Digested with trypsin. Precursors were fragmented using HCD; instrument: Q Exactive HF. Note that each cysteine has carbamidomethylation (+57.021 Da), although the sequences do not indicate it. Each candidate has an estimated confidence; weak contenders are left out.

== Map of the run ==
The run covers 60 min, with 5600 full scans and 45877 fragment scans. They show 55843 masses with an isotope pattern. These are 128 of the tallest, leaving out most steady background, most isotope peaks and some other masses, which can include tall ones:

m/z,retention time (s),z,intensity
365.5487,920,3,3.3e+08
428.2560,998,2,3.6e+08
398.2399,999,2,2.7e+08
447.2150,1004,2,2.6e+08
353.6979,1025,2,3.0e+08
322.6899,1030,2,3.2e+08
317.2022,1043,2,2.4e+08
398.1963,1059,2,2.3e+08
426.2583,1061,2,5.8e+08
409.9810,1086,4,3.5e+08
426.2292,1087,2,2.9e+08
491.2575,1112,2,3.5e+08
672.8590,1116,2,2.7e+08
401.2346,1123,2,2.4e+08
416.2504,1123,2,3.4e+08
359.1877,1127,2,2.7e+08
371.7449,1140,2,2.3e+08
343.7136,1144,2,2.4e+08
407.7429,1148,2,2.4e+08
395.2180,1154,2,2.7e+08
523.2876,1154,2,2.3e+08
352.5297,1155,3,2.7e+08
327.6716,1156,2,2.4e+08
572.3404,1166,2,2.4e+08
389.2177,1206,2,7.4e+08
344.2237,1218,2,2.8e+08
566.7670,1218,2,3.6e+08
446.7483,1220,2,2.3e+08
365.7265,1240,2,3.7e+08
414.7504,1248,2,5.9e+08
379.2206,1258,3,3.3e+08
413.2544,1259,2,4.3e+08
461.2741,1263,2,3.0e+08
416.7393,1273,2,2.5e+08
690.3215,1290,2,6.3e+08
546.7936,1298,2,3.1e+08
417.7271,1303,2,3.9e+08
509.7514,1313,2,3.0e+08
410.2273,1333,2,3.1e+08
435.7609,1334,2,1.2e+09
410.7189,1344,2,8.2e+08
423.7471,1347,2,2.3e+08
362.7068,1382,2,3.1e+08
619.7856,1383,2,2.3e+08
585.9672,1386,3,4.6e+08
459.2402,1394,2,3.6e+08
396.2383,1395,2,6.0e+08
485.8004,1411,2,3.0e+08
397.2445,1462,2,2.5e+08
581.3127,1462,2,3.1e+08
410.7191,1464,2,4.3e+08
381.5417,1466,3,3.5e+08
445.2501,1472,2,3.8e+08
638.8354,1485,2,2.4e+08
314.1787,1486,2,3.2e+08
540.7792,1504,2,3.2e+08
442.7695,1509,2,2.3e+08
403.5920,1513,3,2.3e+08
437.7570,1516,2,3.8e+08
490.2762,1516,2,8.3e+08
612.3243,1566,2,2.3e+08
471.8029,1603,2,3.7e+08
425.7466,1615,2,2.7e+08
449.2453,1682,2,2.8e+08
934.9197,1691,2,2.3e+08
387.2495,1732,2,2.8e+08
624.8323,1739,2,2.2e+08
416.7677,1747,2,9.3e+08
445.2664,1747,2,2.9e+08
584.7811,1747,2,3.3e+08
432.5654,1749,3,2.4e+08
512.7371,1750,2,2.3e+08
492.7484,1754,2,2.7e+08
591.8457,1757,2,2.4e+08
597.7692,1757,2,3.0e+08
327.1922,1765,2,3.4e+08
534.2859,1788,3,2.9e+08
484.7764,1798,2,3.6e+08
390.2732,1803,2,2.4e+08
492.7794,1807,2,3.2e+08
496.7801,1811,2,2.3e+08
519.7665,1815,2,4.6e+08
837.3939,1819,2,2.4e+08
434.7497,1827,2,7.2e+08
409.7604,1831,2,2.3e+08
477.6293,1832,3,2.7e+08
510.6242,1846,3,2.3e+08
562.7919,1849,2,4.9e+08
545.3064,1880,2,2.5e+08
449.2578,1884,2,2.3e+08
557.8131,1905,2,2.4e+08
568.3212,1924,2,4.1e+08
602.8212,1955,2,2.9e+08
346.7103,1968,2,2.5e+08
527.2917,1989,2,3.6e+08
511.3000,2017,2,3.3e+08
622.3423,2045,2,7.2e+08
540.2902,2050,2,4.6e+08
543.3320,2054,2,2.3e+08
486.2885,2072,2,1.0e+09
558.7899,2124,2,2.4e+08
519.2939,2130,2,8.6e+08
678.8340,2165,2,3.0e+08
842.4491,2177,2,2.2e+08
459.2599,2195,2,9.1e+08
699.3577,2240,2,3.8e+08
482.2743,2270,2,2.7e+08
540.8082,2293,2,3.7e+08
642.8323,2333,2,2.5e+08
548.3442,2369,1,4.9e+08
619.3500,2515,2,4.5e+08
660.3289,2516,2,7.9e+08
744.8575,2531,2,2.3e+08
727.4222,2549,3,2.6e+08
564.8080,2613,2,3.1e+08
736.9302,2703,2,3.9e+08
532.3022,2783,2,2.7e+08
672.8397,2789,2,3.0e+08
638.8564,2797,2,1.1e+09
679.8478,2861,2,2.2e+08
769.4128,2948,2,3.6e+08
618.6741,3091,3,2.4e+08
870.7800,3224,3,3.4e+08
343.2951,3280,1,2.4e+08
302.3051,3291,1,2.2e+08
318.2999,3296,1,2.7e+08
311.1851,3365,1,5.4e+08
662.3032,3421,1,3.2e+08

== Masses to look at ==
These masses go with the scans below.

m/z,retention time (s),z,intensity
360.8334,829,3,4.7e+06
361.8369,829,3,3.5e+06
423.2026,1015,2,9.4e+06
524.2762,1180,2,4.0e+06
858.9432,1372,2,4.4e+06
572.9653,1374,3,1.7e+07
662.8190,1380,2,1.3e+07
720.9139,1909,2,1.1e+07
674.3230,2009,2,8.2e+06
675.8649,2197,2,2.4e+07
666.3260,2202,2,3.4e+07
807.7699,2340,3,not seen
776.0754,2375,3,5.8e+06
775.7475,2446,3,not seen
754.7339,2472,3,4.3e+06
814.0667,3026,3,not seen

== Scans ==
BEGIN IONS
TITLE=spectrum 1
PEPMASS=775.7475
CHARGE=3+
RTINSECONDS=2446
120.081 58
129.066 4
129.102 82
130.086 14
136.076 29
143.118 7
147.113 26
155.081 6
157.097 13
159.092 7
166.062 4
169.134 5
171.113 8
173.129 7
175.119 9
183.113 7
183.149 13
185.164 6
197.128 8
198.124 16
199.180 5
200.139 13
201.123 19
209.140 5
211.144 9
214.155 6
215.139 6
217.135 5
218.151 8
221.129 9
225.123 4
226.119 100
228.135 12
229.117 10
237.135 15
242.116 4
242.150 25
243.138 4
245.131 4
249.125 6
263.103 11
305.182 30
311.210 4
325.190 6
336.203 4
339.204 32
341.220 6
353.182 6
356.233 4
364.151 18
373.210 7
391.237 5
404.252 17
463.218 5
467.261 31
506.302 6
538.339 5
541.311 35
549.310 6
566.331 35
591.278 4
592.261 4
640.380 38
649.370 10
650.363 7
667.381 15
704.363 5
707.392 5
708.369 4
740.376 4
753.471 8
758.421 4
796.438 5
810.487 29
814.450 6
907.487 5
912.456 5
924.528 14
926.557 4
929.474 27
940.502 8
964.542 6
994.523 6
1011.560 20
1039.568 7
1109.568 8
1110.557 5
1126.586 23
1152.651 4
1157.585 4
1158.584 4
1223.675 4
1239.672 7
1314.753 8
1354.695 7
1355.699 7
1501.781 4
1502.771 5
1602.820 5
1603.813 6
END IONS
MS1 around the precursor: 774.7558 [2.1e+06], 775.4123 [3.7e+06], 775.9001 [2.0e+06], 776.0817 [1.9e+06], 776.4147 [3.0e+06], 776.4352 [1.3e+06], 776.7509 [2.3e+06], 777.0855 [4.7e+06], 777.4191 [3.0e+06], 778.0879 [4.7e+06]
Annotation: 120.081 imm F, 129.102 a2, 130.086 y1-NH3, 147.113 y1, 157.097 b2, 200.139 y2-H2O, 201.123 y2-NH3, 218.151 y2, 305.182 y3, 325.190 int VPQ, 336.203 int VHV, 339.204 int PQI, 341.220 int IQV, 364.151 int TFD, 404.252 y4, 463.218 int VTFD, 467.261 int PQIQ, 541.311 y5, 566.331 int PQIQV, 640.380 y6, 667.381 int PQIQVT, 753.471 y7, 810.487 y8, 924.528 y9, 1011.560 y10, 1109.568 y11-NH3, 1126.586 y11, 1239.672 y12, 1354.695 y13, 1355.699 y13+i, 1501.781 y14, 1502.771 y14+i, 1602.820 y15, 1603.813 y15+i
Best match: GVPQIQVTFDIDSNGIVHVSAK with an M+1 precursor
Posterior probability: 99%

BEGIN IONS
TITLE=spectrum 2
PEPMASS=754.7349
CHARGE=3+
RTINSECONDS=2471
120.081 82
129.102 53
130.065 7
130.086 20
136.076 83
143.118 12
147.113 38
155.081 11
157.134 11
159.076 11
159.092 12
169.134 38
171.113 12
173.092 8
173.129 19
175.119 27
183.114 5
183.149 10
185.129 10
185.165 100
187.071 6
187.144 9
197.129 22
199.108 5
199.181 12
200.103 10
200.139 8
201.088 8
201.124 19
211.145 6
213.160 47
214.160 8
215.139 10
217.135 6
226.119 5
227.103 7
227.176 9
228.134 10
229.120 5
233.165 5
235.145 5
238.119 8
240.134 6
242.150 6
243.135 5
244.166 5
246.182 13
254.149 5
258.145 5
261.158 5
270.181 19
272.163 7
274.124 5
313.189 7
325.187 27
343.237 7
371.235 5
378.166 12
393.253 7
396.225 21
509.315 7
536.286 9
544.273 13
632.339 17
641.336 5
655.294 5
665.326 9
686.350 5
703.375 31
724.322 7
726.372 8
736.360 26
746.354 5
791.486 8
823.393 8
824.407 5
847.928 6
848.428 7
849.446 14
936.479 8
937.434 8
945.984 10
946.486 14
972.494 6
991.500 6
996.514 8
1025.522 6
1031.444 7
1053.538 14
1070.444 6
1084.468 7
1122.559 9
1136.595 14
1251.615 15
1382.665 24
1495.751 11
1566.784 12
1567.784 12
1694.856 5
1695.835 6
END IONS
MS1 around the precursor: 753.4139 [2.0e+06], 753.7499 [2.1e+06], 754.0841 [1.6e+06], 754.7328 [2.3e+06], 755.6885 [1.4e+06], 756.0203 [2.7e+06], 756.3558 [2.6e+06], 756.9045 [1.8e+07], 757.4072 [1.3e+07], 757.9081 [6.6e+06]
Annotation: 120.081 imm F, 129.102 y1-H2O, 130.086 y1-NH3, 147.113 y1, 185.165 a2, 197.129 y3²⁺, 213.160 b2, 246.182 y2, 254.149 int LGT-H2O, 270.181 b3, 272.163 int LGT, 313.189 int QAI, 325.187 int PVQ, 343.237 a4, 371.235 b4, 393.253 y3, 396.225 int PVQA, 791.486 y6, 847.928 y14²⁺, 848.428 y14²⁺+i, 945.984 y16²⁺, 946.486 y16²⁺+i, 996.514 y17²⁺, 1136.595 y9, 1251.615 y10, 1382.665 y11, 1495.751 y12, 1566.784 y13, 1567.784 y13+i, 1694.856 y14
Best match: VLGTPVQAIMDTEDRELFVK with an M+1 precursor
Posterior probability: 99%

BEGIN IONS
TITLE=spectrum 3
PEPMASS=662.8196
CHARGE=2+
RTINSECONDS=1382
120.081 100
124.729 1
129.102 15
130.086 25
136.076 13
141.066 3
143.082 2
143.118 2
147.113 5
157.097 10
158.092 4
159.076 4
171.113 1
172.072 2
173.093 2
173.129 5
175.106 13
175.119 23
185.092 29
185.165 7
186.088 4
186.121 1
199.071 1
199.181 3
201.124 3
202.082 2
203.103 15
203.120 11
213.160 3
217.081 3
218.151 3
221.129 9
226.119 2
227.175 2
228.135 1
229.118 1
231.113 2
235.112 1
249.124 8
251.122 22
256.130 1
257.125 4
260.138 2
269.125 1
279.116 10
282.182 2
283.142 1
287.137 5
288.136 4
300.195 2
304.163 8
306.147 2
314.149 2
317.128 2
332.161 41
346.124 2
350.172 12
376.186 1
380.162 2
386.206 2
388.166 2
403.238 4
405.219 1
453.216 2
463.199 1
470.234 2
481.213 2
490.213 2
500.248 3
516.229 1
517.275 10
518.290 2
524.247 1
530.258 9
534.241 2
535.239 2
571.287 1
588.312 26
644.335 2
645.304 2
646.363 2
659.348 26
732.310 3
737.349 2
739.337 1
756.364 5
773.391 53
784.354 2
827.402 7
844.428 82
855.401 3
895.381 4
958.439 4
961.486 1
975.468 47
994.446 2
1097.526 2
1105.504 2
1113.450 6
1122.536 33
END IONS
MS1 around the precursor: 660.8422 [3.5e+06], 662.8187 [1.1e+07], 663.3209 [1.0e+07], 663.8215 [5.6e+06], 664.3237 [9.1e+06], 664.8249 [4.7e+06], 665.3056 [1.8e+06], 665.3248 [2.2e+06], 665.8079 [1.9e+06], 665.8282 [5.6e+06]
Annotation: 120.081 imm F, 143.082 int AA, 158.092 y1-NH3, 175.106 a2, 175.119 y1, 185.092 b2-H2O, 186.088 int AN, 201.124 int VE-CO, 203.103 b2, 221.129 int TF-CO, 229.118 int VE, 231.113 int TF-H2O, 249.124 int TF, 251.122 int FM-CO, 257.125 int ANA, 279.116 int FM, 287.137 y2-NH3, 304.163 y2, 317.128 int MAN, 332.161 b3-H2O, 350.172 b3, 380.162 int TFM, 386.206 y3-NH3, 388.166 int MANA, 453.216 a4, 463.199 b4-H2O, 481.213 b4, 500.248 y4-NH3, 517.275 y4, 534.241 b5-H2O, 571.287 y5-NH3, 588.312 y5, 659.348 y6, 756.364 y7-NH3, 773.391 y7, 827.402 y8-NH3, 844.428 y8, 958.439 y9-NH3, 975.468 y9, 1105.504 y10-NH3, 1122.536 y10
Best match: TTFMANAANVER
Posterior probability: 99%

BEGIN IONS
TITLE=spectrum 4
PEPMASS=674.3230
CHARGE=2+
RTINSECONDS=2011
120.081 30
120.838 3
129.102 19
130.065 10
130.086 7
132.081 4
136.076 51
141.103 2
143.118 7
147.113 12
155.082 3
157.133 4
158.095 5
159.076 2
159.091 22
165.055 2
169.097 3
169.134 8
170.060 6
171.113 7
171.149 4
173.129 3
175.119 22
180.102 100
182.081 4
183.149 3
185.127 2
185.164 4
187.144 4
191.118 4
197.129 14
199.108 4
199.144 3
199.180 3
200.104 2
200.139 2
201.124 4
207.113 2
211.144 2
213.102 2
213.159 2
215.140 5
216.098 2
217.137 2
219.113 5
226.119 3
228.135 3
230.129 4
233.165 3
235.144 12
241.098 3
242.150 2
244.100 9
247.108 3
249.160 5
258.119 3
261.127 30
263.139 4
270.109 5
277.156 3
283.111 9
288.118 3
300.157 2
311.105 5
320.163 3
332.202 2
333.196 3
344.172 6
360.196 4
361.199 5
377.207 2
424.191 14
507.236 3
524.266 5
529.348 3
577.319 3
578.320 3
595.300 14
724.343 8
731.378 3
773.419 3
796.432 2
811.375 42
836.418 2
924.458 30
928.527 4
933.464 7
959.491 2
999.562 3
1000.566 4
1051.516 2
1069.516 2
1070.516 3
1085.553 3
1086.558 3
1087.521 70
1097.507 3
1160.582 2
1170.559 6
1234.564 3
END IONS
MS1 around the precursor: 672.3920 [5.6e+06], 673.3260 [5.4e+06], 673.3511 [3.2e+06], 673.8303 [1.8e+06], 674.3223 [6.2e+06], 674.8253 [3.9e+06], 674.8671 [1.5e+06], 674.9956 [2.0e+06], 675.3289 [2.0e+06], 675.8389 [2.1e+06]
Annotation: 136.076 imm Y, 158.095 y1-NH3, 159.091 imm W, 173.129 int LS-CO, 175.119 y1, 197.129 b2-CH4SO, 201.124 int LS, 249.160 int YL-CO, 261.127 b2, 270.109 int SEA-H2O, 277.156 int YL, 283.111 int M(+15.99)Y-CO, 288.118 int SEA, 311.105 int M(+15.99)Y, 344.172 y2-NH3, 361.199 y2, 424.191 b3, 507.236 y3-NH3, 524.266 y3, 595.300 y4, 724.343 y5, 811.375 y6, 924.458 y7, 1069.516 y8-H2O, 1070.516 y8-H2O+i, 1087.521 y8, 1170.559 y9-CH4SO, 1234.564 y9
Best match: IM(+15.99)YLSEAYWR
Posterior probability: 99%

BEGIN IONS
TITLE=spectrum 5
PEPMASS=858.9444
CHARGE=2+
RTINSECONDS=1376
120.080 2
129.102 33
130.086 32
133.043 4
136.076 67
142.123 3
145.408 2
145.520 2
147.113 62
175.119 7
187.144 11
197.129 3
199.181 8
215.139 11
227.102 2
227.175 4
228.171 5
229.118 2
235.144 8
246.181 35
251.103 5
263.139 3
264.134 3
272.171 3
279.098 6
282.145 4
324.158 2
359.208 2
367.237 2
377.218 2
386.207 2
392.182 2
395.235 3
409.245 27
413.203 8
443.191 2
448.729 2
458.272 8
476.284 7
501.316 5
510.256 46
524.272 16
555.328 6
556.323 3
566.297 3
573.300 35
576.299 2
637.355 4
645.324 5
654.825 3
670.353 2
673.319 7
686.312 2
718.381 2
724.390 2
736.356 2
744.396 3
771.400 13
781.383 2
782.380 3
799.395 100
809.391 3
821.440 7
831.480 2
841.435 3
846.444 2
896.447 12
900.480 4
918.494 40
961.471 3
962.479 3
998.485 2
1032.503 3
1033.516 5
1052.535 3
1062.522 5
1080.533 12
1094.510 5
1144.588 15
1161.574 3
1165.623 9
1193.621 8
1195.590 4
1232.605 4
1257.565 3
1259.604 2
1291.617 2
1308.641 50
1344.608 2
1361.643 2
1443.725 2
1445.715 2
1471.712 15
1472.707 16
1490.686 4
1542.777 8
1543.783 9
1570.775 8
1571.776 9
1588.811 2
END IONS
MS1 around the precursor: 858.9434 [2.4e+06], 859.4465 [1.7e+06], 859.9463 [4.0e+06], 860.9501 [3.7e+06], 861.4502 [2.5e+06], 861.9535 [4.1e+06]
Annotation: 129.102 y1-H2O, 130.086 y1-NH3, 136.076 imm Y, 147.113 y1, 187.144 a2, 197.129 b2-H2O, 215.139 b2, 227.102 int PE, 228.171 y2-H2O, 229.118 int ID, 235.144 int YV-CO, 246.181 y2, 251.103 int DY-CO, 263.139 int YV, 264.134 int PPS-H2O, 279.098 int DY, 282.145 int PPS, 324.158 int PEP, 392.182 int IDY, 409.245 y3, 413.203 int PSID, 448.729 b8²⁺, 458.272 b4, 510.256 int PPSID, 524.272 y4, 573.300 b5, 637.355 y5, 654.825 b12²⁺, 670.353 b6, 673.319 int PPSIDY, 724.390 y6, 736.356 b13²⁺, 771.400 a7, 781.383 b7-H2O, 799.395 b7, 821.440 y7, 896.447 b8, 900.480 y8-H2O, 918.494 y8, 1052.535 a10, 1062.522 b10-H2O, 1080.533 b10, 1144.588 y10, 1165.623 a11, 1193.621 b11, 1291.617 b12-NH3, 1308.641 b12, 1471.712 b13, 1472.707 b13+i, 1542.777 a14, 1543.783 a14+i, 1570.775 b14, 1571.776 b14+i
Best match: ITSRDPEPPSIDYVK
Posterior probability: 99%

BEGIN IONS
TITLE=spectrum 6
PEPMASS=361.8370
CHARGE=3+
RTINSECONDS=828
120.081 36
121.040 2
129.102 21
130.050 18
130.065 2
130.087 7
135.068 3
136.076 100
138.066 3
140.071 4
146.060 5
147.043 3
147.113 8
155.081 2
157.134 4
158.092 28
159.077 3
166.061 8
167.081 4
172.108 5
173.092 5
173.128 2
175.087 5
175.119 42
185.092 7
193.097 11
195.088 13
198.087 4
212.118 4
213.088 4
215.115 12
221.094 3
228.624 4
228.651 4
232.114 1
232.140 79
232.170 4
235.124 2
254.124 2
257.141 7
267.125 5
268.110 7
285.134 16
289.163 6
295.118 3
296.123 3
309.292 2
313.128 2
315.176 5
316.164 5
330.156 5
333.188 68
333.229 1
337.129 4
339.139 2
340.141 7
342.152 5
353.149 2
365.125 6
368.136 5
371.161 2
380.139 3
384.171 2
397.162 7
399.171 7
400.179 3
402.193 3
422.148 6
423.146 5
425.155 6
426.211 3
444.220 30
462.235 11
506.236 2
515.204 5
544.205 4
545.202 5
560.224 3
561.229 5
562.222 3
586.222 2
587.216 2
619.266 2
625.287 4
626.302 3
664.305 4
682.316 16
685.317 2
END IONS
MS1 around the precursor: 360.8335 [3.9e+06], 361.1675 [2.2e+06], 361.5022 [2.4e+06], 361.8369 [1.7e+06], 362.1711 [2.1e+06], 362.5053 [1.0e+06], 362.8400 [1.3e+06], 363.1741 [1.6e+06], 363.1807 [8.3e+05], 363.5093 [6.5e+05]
Annotation: 120.081 imm F, 136.076 imm Y, 158.092 y1-NH3, 159.077 int TG, 175.119 y1, 193.097 int GY-CO, 195.088 int HG, 215.115 y2-NH3, 221.094 int GY, 232.140 y2, 257.141 int FH-CO, 285.134 int FH, 315.176 y3-H2O, 316.164 y3-NH3, 333.188 y3, 399.171 b3, 444.220 y4-H2O, 462.235 y4, 619.266 b5, 625.287 y5, 664.305 y6-H2O, 682.316 y6
Best match: NFHGYETGR with an M+3 precursor
Posterior probability: 99%

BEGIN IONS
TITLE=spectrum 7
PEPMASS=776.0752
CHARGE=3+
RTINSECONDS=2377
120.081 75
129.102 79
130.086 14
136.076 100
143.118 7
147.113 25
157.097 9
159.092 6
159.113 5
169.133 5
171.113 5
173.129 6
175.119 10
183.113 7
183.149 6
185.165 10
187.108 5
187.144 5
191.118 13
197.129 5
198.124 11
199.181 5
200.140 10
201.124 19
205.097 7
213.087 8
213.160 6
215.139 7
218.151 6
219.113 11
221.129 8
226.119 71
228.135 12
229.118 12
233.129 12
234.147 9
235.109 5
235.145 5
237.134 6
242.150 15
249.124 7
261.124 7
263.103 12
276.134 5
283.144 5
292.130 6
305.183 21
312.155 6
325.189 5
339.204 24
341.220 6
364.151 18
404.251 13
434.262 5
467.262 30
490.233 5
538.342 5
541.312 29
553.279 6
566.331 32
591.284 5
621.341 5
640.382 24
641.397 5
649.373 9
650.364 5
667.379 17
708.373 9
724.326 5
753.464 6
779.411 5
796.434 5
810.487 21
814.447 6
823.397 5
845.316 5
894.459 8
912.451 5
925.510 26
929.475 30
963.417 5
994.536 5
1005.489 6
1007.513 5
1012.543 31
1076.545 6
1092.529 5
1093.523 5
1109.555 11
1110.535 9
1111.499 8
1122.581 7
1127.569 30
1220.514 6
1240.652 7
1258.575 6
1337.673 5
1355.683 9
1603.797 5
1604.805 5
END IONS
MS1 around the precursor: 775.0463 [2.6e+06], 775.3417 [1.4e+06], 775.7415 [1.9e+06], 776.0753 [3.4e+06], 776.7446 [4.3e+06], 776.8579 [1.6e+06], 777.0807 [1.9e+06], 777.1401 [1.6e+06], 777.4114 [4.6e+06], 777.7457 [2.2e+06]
Annotation: 120.081 imm F, 129.102 a2, 130.086 y1-NH3, 147.113 y1, 157.097 b2, 200.140 y2-H2O, 201.124 y2-NH3, 218.151 y2, 305.183 y3, 325.189 int VPQ, 339.204 int PQI, 341.220 int IQV, 364.151 int TFD, 404.251 y4, 467.262 int PQIQ, 541.312 y5, 566.331 int PQIQV, 640.382 y6, 667.379 int PQIQVT, 753.464 y7, 810.487 y8, 925.510 y9, 994.536 y10-H2O, 1012.543 y10, 1076.545 y20-NH3²⁺, 1109.555 y11-H2O, 1110.535 y11-NH3, 1127.569 y11, 1240.652 y12, 1337.673 y13-H2O, 1355.683 y13, 1603.797 y15, 1604.805 y15+i
Best match: GVPQIQVTFDIDSN(+0.98)GIVHVSAK with an M+1 precursor
Posterior probability: 90%

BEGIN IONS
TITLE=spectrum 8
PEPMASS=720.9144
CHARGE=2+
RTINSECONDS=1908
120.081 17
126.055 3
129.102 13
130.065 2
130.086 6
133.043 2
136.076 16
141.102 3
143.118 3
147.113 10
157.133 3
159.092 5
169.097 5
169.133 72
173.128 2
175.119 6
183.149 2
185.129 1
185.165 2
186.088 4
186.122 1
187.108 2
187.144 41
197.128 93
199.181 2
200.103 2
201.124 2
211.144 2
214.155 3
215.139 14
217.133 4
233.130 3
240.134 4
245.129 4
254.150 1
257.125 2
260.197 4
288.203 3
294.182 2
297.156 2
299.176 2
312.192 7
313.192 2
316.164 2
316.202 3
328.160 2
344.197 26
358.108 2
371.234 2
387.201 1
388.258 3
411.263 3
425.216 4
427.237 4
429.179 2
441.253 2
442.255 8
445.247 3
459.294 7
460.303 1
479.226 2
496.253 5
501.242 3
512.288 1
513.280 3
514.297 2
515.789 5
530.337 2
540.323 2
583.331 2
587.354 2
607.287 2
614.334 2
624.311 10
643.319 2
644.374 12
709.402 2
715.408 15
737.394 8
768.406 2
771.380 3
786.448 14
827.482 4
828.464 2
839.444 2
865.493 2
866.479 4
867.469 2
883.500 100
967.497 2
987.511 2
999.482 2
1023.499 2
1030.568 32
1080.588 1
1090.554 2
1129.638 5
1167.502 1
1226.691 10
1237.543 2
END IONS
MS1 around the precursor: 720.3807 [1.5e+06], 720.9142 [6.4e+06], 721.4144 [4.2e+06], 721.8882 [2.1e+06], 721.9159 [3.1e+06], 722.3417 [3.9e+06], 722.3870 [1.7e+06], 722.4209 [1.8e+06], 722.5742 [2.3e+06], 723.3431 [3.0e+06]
Annotation: 120.081 imm F, 129.102 y1-H2O, 130.086 y1-NH3, 141.102 int PA-CO, 147.113 y1, 169.097 int PA, 183.149 int LP-CO, 186.088 int GQ, 187.144 a2, 197.128 b2-H2O, 200.103 int QA, 211.144 int LP, 215.139 b2, 217.133 int FP-CO, 240.134 int PAA, 245.129 int FP, 257.125 int AGQ, 260.197 y2, 294.182 b3-H2O, 297.156 int PAAG, 312.192 b3, 316.164 int FPA, 328.160 int QAQ, 344.197 int PVF, 371.234 y3-NH3, 387.201 int FPAA, 388.258 y3, 411.263 b4, 425.216 int PAAGQ, 441.253 int PVFP, 442.255 y9²⁺, 459.294 y4, 496.253 int PAAGQA, 512.288 int PVFPA, 515.789 y10²⁺, 540.323 b5-H2O, 587.354 y5, 644.374 y6, 715.408 y7, 786.448 y8, 866.479 y9-NH3, 883.500 y9, 1030.568 y10, 1129.638 y11, 1226.691 y12
Best match: TLPVFPAAGQAQIK
Posterior probability: 99%

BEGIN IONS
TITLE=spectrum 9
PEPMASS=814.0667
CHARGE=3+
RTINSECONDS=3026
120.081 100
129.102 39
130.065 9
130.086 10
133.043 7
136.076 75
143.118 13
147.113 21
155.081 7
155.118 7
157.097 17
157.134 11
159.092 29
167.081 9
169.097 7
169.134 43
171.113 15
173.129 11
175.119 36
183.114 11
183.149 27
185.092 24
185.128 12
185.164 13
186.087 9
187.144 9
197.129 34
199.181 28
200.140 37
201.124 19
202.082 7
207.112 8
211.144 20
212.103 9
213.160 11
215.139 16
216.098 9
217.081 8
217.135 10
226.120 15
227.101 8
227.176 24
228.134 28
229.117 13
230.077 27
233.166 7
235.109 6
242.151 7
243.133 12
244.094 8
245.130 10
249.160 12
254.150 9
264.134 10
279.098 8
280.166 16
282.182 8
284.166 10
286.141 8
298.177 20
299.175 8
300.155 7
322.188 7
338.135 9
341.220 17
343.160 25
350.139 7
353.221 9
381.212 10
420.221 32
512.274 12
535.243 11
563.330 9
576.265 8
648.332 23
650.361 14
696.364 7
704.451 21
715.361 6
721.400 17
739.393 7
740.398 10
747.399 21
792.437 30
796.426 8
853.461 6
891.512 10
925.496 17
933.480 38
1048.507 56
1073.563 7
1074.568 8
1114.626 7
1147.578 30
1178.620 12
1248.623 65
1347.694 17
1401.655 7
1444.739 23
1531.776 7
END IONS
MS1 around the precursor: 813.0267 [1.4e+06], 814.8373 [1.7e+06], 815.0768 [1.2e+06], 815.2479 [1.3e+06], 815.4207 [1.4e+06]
Annotation: 120.081 imm F, 175.119 y1, 202.082 a2, 230.077 b2, 343.160 b3, 563.330 y4, 650.361 y5, 721.400 y6, 792.437 y7, 891.512 y8
Best match: NDIIFGIEHDMDFVAASFIQR with an M+2 precursor
Posterior probability: 90%

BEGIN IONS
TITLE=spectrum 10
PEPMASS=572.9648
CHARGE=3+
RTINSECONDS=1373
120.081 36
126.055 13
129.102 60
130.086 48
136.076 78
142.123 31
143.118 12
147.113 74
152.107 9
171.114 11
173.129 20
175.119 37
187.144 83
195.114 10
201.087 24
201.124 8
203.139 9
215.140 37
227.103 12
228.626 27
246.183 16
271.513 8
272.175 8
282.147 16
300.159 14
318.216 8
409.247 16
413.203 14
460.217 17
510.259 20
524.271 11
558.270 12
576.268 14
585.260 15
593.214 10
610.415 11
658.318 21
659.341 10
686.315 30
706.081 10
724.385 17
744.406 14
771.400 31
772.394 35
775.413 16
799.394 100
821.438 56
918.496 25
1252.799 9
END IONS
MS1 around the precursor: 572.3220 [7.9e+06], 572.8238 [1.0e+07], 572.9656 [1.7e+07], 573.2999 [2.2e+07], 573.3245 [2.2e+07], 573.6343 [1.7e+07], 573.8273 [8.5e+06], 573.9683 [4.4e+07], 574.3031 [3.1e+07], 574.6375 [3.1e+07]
Same neutral mass as scan 5, at another charge and at about the same time. The peaks in common include that scan's b7, y1, y2, y3, y4, y6, y7 and y8.
Annotation: 129.102 y1-H2O, 130.086 y1-NH3, 136.076 imm Y, 147.113 y1, 173.129 int SI-CO, 187.144 a2, 195.114 int PP, 201.124 int SI, 215.140 b2, 227.103 int PE, 246.183 y2, 282.147 int PPS, 409.247 y3, 413.203 int PSID, 460.217 int TSRD, 510.259 int PPSID, 524.271 y4, 576.268 int PSIDY, 724.385 y6, 771.400 a7, 799.394 b7, 821.438 y7, 918.496 y8
Best match: ITSRDPEPPSIDYVK
Posterior probability: 99%

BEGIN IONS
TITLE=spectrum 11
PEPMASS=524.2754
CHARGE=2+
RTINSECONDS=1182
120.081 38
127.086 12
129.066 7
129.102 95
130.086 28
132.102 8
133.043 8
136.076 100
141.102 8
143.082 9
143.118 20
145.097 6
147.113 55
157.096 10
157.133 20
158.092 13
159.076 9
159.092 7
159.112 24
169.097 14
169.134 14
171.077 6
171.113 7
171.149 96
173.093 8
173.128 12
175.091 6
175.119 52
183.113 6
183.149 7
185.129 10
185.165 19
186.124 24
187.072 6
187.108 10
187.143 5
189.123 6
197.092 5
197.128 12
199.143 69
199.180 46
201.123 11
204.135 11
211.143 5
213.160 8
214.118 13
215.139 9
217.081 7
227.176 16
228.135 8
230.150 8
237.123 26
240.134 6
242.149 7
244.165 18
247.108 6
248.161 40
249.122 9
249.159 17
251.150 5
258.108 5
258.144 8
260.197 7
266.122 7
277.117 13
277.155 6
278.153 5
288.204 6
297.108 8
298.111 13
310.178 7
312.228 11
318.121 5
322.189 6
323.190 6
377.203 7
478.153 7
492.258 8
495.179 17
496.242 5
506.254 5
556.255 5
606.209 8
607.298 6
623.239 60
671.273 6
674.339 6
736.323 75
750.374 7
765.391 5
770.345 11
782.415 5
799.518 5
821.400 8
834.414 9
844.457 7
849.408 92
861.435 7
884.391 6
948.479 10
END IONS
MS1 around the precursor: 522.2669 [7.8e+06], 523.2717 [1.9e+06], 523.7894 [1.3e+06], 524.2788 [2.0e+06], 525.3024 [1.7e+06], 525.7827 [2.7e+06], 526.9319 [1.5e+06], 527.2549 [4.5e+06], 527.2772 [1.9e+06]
Annotation: 133.043 imm C(cam), 158.092 y1-NH3, 171.149 a2, 175.119 y1, 199.143 b2, 312.228 b3, 318.121 y2-NH3, 478.153 y3-NH3, 495.179 y3, 606.209 y4-NH3, 623.239 y4, 736.323 y5, 849.408 y6, 948.479 y7
Best match: VVIIQCCR
Posterior probability: 99%

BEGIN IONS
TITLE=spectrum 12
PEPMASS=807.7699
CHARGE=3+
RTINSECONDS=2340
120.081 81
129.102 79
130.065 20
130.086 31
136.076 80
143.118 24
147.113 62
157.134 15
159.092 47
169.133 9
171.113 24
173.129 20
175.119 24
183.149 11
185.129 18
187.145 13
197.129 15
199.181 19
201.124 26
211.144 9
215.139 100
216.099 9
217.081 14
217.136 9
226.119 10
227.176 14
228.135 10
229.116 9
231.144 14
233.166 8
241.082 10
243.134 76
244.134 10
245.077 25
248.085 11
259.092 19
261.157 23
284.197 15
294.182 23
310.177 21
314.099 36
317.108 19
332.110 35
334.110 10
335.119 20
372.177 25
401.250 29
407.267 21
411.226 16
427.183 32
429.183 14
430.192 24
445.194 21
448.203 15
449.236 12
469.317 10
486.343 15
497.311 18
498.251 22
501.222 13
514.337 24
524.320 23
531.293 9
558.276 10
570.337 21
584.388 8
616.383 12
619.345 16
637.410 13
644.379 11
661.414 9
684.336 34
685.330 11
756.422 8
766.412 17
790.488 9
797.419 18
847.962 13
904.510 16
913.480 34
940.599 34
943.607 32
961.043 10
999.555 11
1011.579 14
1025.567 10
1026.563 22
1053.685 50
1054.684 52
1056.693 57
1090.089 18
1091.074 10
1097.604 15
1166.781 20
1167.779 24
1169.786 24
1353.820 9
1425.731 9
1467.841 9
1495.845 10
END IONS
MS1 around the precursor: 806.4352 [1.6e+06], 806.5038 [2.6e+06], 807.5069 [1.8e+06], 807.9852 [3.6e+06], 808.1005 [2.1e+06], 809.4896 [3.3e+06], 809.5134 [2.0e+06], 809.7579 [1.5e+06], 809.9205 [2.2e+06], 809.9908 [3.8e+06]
Annotation: 129.102 y1-H2O, 130.086 y1-NH3, 136.076 imm Y, 147.113 y1, 159.092 imm W, 215.139 a2, 243.134 b2, 310.177 y2, 372.177 b3, 411.226 y3, 498.251 y4, 501.222 b4, 684.336 y5, 797.419 y6, 847.962 y14²⁺, 904.510 y15²⁺, 961.043 y16²⁺, 1025.567 y17²⁺, 1090.089 y18²⁺, 1425.731 y12
Best match: LEEELIIRPTSETIIWSTYK
Posterior probability: 99%

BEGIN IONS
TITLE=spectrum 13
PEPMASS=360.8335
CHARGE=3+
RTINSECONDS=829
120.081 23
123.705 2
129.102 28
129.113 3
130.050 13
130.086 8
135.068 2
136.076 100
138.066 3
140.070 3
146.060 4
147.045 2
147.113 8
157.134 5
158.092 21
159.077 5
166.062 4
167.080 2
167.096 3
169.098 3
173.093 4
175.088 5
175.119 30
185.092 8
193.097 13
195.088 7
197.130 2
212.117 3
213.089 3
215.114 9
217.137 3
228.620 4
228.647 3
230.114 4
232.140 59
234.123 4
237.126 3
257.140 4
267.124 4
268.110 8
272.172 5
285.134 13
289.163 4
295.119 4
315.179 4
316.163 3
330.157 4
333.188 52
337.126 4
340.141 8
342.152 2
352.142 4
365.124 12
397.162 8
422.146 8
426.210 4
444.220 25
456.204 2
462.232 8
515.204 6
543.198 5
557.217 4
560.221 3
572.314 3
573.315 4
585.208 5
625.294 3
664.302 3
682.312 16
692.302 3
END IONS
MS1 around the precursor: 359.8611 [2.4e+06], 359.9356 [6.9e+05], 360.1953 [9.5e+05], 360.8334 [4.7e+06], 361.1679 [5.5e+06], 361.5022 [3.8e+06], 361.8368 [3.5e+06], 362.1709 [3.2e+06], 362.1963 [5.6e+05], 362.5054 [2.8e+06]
Annotation: 120.081 imm F, 129.113 imm R, 136.076 imm Y, 158.092 y1-NH3, 159.077 int TG, 167.096 y3²⁺, 175.119 y1, 195.088 int HG, 215.114 y2-NH3, 232.140 y2, 234.123 a2, 257.140 int FH-CO, 285.134 int FH, 315.179 y3-H2O, 316.163 y3-NH3, 333.188 y3, 444.220 y4-H2O, 456.204 b4, 462.232 y4, 625.294 y5, 664.302 y6-H2O, 682.312 y6
Best match: NFHGYETGR
Posterior probability: 99%

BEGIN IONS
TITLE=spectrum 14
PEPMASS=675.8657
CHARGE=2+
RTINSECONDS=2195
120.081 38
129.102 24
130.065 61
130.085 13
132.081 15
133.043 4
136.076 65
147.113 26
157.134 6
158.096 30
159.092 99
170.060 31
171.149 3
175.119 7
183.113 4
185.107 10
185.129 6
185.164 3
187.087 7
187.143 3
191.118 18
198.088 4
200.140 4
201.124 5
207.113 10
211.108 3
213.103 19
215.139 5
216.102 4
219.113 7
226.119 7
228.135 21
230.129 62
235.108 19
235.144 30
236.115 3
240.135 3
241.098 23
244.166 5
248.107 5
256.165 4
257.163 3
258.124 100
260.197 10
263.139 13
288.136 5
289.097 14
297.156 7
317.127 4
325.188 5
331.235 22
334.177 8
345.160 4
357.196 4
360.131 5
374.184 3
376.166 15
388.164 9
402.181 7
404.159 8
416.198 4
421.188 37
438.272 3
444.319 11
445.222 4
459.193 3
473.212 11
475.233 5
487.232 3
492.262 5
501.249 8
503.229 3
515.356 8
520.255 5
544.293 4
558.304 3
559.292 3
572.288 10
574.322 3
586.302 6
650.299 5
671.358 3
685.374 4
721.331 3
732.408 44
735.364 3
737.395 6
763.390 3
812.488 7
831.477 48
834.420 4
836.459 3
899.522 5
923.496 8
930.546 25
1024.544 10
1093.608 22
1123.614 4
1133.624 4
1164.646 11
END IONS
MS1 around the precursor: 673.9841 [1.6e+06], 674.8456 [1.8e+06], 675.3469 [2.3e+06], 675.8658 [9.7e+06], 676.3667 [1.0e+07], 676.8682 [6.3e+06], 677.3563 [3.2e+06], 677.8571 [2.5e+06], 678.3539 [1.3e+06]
Annotation: 129.102 y1-H2O, 130.085 y1-NH3, 133.043 imm C(cam), 136.076 imm Y, 147.113 y1, 157.134 int AI-CO, 159.092 imm W, 185.129 int AI, 207.113 int AY-CO, 230.129 a2, 235.108 int AY, 235.144 int YV-CO, 256.165 int VVG, 258.124 b2, 260.197 y2, 263.139 int YV, 289.097 int GCA, 317.127 int VGC, 331.235 y3, 334.177 int AYV, 345.160 int CAI, 388.164 int VGCA, 402.181 int GCAI, 416.198 int VVGC, 421.188 b3, 444.319 y4, 492.262 a4, 515.356 y5, 520.255 b4, 732.408 y7, 831.477 y8, 930.546 y9, 1093.608 y10, 1164.646 y11
Best match: WAYVVGCAIALK
Posterior probability: 99%

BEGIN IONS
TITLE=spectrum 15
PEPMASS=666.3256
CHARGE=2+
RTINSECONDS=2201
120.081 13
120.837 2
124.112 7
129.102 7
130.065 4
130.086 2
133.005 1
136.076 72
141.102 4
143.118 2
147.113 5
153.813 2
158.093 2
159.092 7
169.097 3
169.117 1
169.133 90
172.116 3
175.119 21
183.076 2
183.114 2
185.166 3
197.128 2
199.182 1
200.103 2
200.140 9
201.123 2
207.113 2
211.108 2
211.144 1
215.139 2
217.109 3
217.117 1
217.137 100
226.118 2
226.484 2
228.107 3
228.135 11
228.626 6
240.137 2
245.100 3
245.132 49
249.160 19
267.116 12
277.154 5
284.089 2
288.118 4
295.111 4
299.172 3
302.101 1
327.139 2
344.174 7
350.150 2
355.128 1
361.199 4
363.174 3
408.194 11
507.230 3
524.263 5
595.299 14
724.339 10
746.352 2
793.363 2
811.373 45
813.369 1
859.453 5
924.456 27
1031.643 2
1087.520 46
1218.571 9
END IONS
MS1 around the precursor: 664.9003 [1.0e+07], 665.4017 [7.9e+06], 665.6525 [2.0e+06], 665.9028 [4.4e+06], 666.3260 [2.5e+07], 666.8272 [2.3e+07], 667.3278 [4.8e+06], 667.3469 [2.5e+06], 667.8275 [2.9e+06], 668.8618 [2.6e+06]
Against scan 4, this peptide measures about 15.99 Da lighter. The peaks in common include that scan's y1, y2, y3, y4, y5, y6, y7 and y8. Shifted by that mass: that scan's b2 to 245.132, b3 to 408.194, y9 to 1218.571.
Annotation: 136.076 imm Y, 158.093 y1-NH3, 159.092 imm W, 175.119 y1, 183.114 int LS-H2O, 201.123 int LS, 217.137 a2, 245.132 b2, 249.160 int YL-CO, 267.116 int MY-CO, 277.154 int YL, 288.118 int SEA, 295.111 int MY, 344.174 y2-NH3, 350.150 int YW, 361.199 y2, 408.194 b3, 507.230 y3-NH3, 524.263 y3, 595.299 y4, 724.339 y5, 793.363 y6-H2O, 811.373 y6, 924.456 y7, 1087.520 y8, 1218.571 y9
Best match: IMYLSEAYWR
Posterior probability: 99%

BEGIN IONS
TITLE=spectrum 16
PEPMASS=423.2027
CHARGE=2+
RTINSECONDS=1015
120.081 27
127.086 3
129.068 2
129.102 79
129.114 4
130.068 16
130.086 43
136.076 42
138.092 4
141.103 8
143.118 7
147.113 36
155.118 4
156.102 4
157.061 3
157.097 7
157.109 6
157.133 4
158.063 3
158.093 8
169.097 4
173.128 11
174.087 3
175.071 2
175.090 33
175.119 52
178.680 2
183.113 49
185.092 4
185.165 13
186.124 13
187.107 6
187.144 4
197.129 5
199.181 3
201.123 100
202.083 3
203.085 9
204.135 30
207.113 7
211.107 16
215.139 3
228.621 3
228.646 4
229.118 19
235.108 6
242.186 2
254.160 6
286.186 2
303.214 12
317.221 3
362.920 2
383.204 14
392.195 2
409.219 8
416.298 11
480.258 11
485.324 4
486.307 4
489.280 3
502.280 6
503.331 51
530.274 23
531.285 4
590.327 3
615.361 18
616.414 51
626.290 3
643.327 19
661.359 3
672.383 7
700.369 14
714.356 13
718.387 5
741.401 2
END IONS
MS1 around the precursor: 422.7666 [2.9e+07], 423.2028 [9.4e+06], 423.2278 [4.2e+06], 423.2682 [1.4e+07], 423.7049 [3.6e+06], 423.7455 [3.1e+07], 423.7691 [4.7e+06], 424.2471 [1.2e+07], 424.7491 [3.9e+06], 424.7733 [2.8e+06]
Annotation: 129.114 imm R, 136.076 imm Y, 157.109 y1-H2O, 158.093 y1-NH3, 175.090 a2, 175.119 y1, 203.085 b2, 392.195 y3-NH3, 409.219 y3, 480.258 y4, 626.290 y5-NH3, 643.327 y5, 714.356 y6
Best match: MAYAYAR
Posterior probability: 75%

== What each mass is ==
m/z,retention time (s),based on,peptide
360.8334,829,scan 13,NFHGYETGR
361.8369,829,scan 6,NFHGYETGR with an M+3 precursor
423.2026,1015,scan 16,MAYAYAR (uncertain)
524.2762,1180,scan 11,VVIIQCCR
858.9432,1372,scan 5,ITSRDPEPPSIDYVK
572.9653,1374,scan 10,ITSRDPEPPSIDYVK
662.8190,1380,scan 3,TTFMANAANVER
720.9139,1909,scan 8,TLPVFPAAGQAQIK
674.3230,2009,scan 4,IM(+15.99)YLSEAYWR
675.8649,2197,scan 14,WAYVVGCAIALK
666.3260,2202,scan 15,IMYLSEAYWR
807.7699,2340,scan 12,LEEELIIRPTSETIIWSTYK
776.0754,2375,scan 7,GVPQIQVTFDIDSN(+0.98)GIVHVSAK with an M+1 precursor
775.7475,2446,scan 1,GVPQIQVTFDIDSNGIVHVSAK with an M+1 precursor
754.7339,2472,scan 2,VLGTPVQAIMDTEDRELFVK with an M+1 precursor
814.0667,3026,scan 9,NDIIFGIEHDMDFVAASFIQR with an M+2 precursor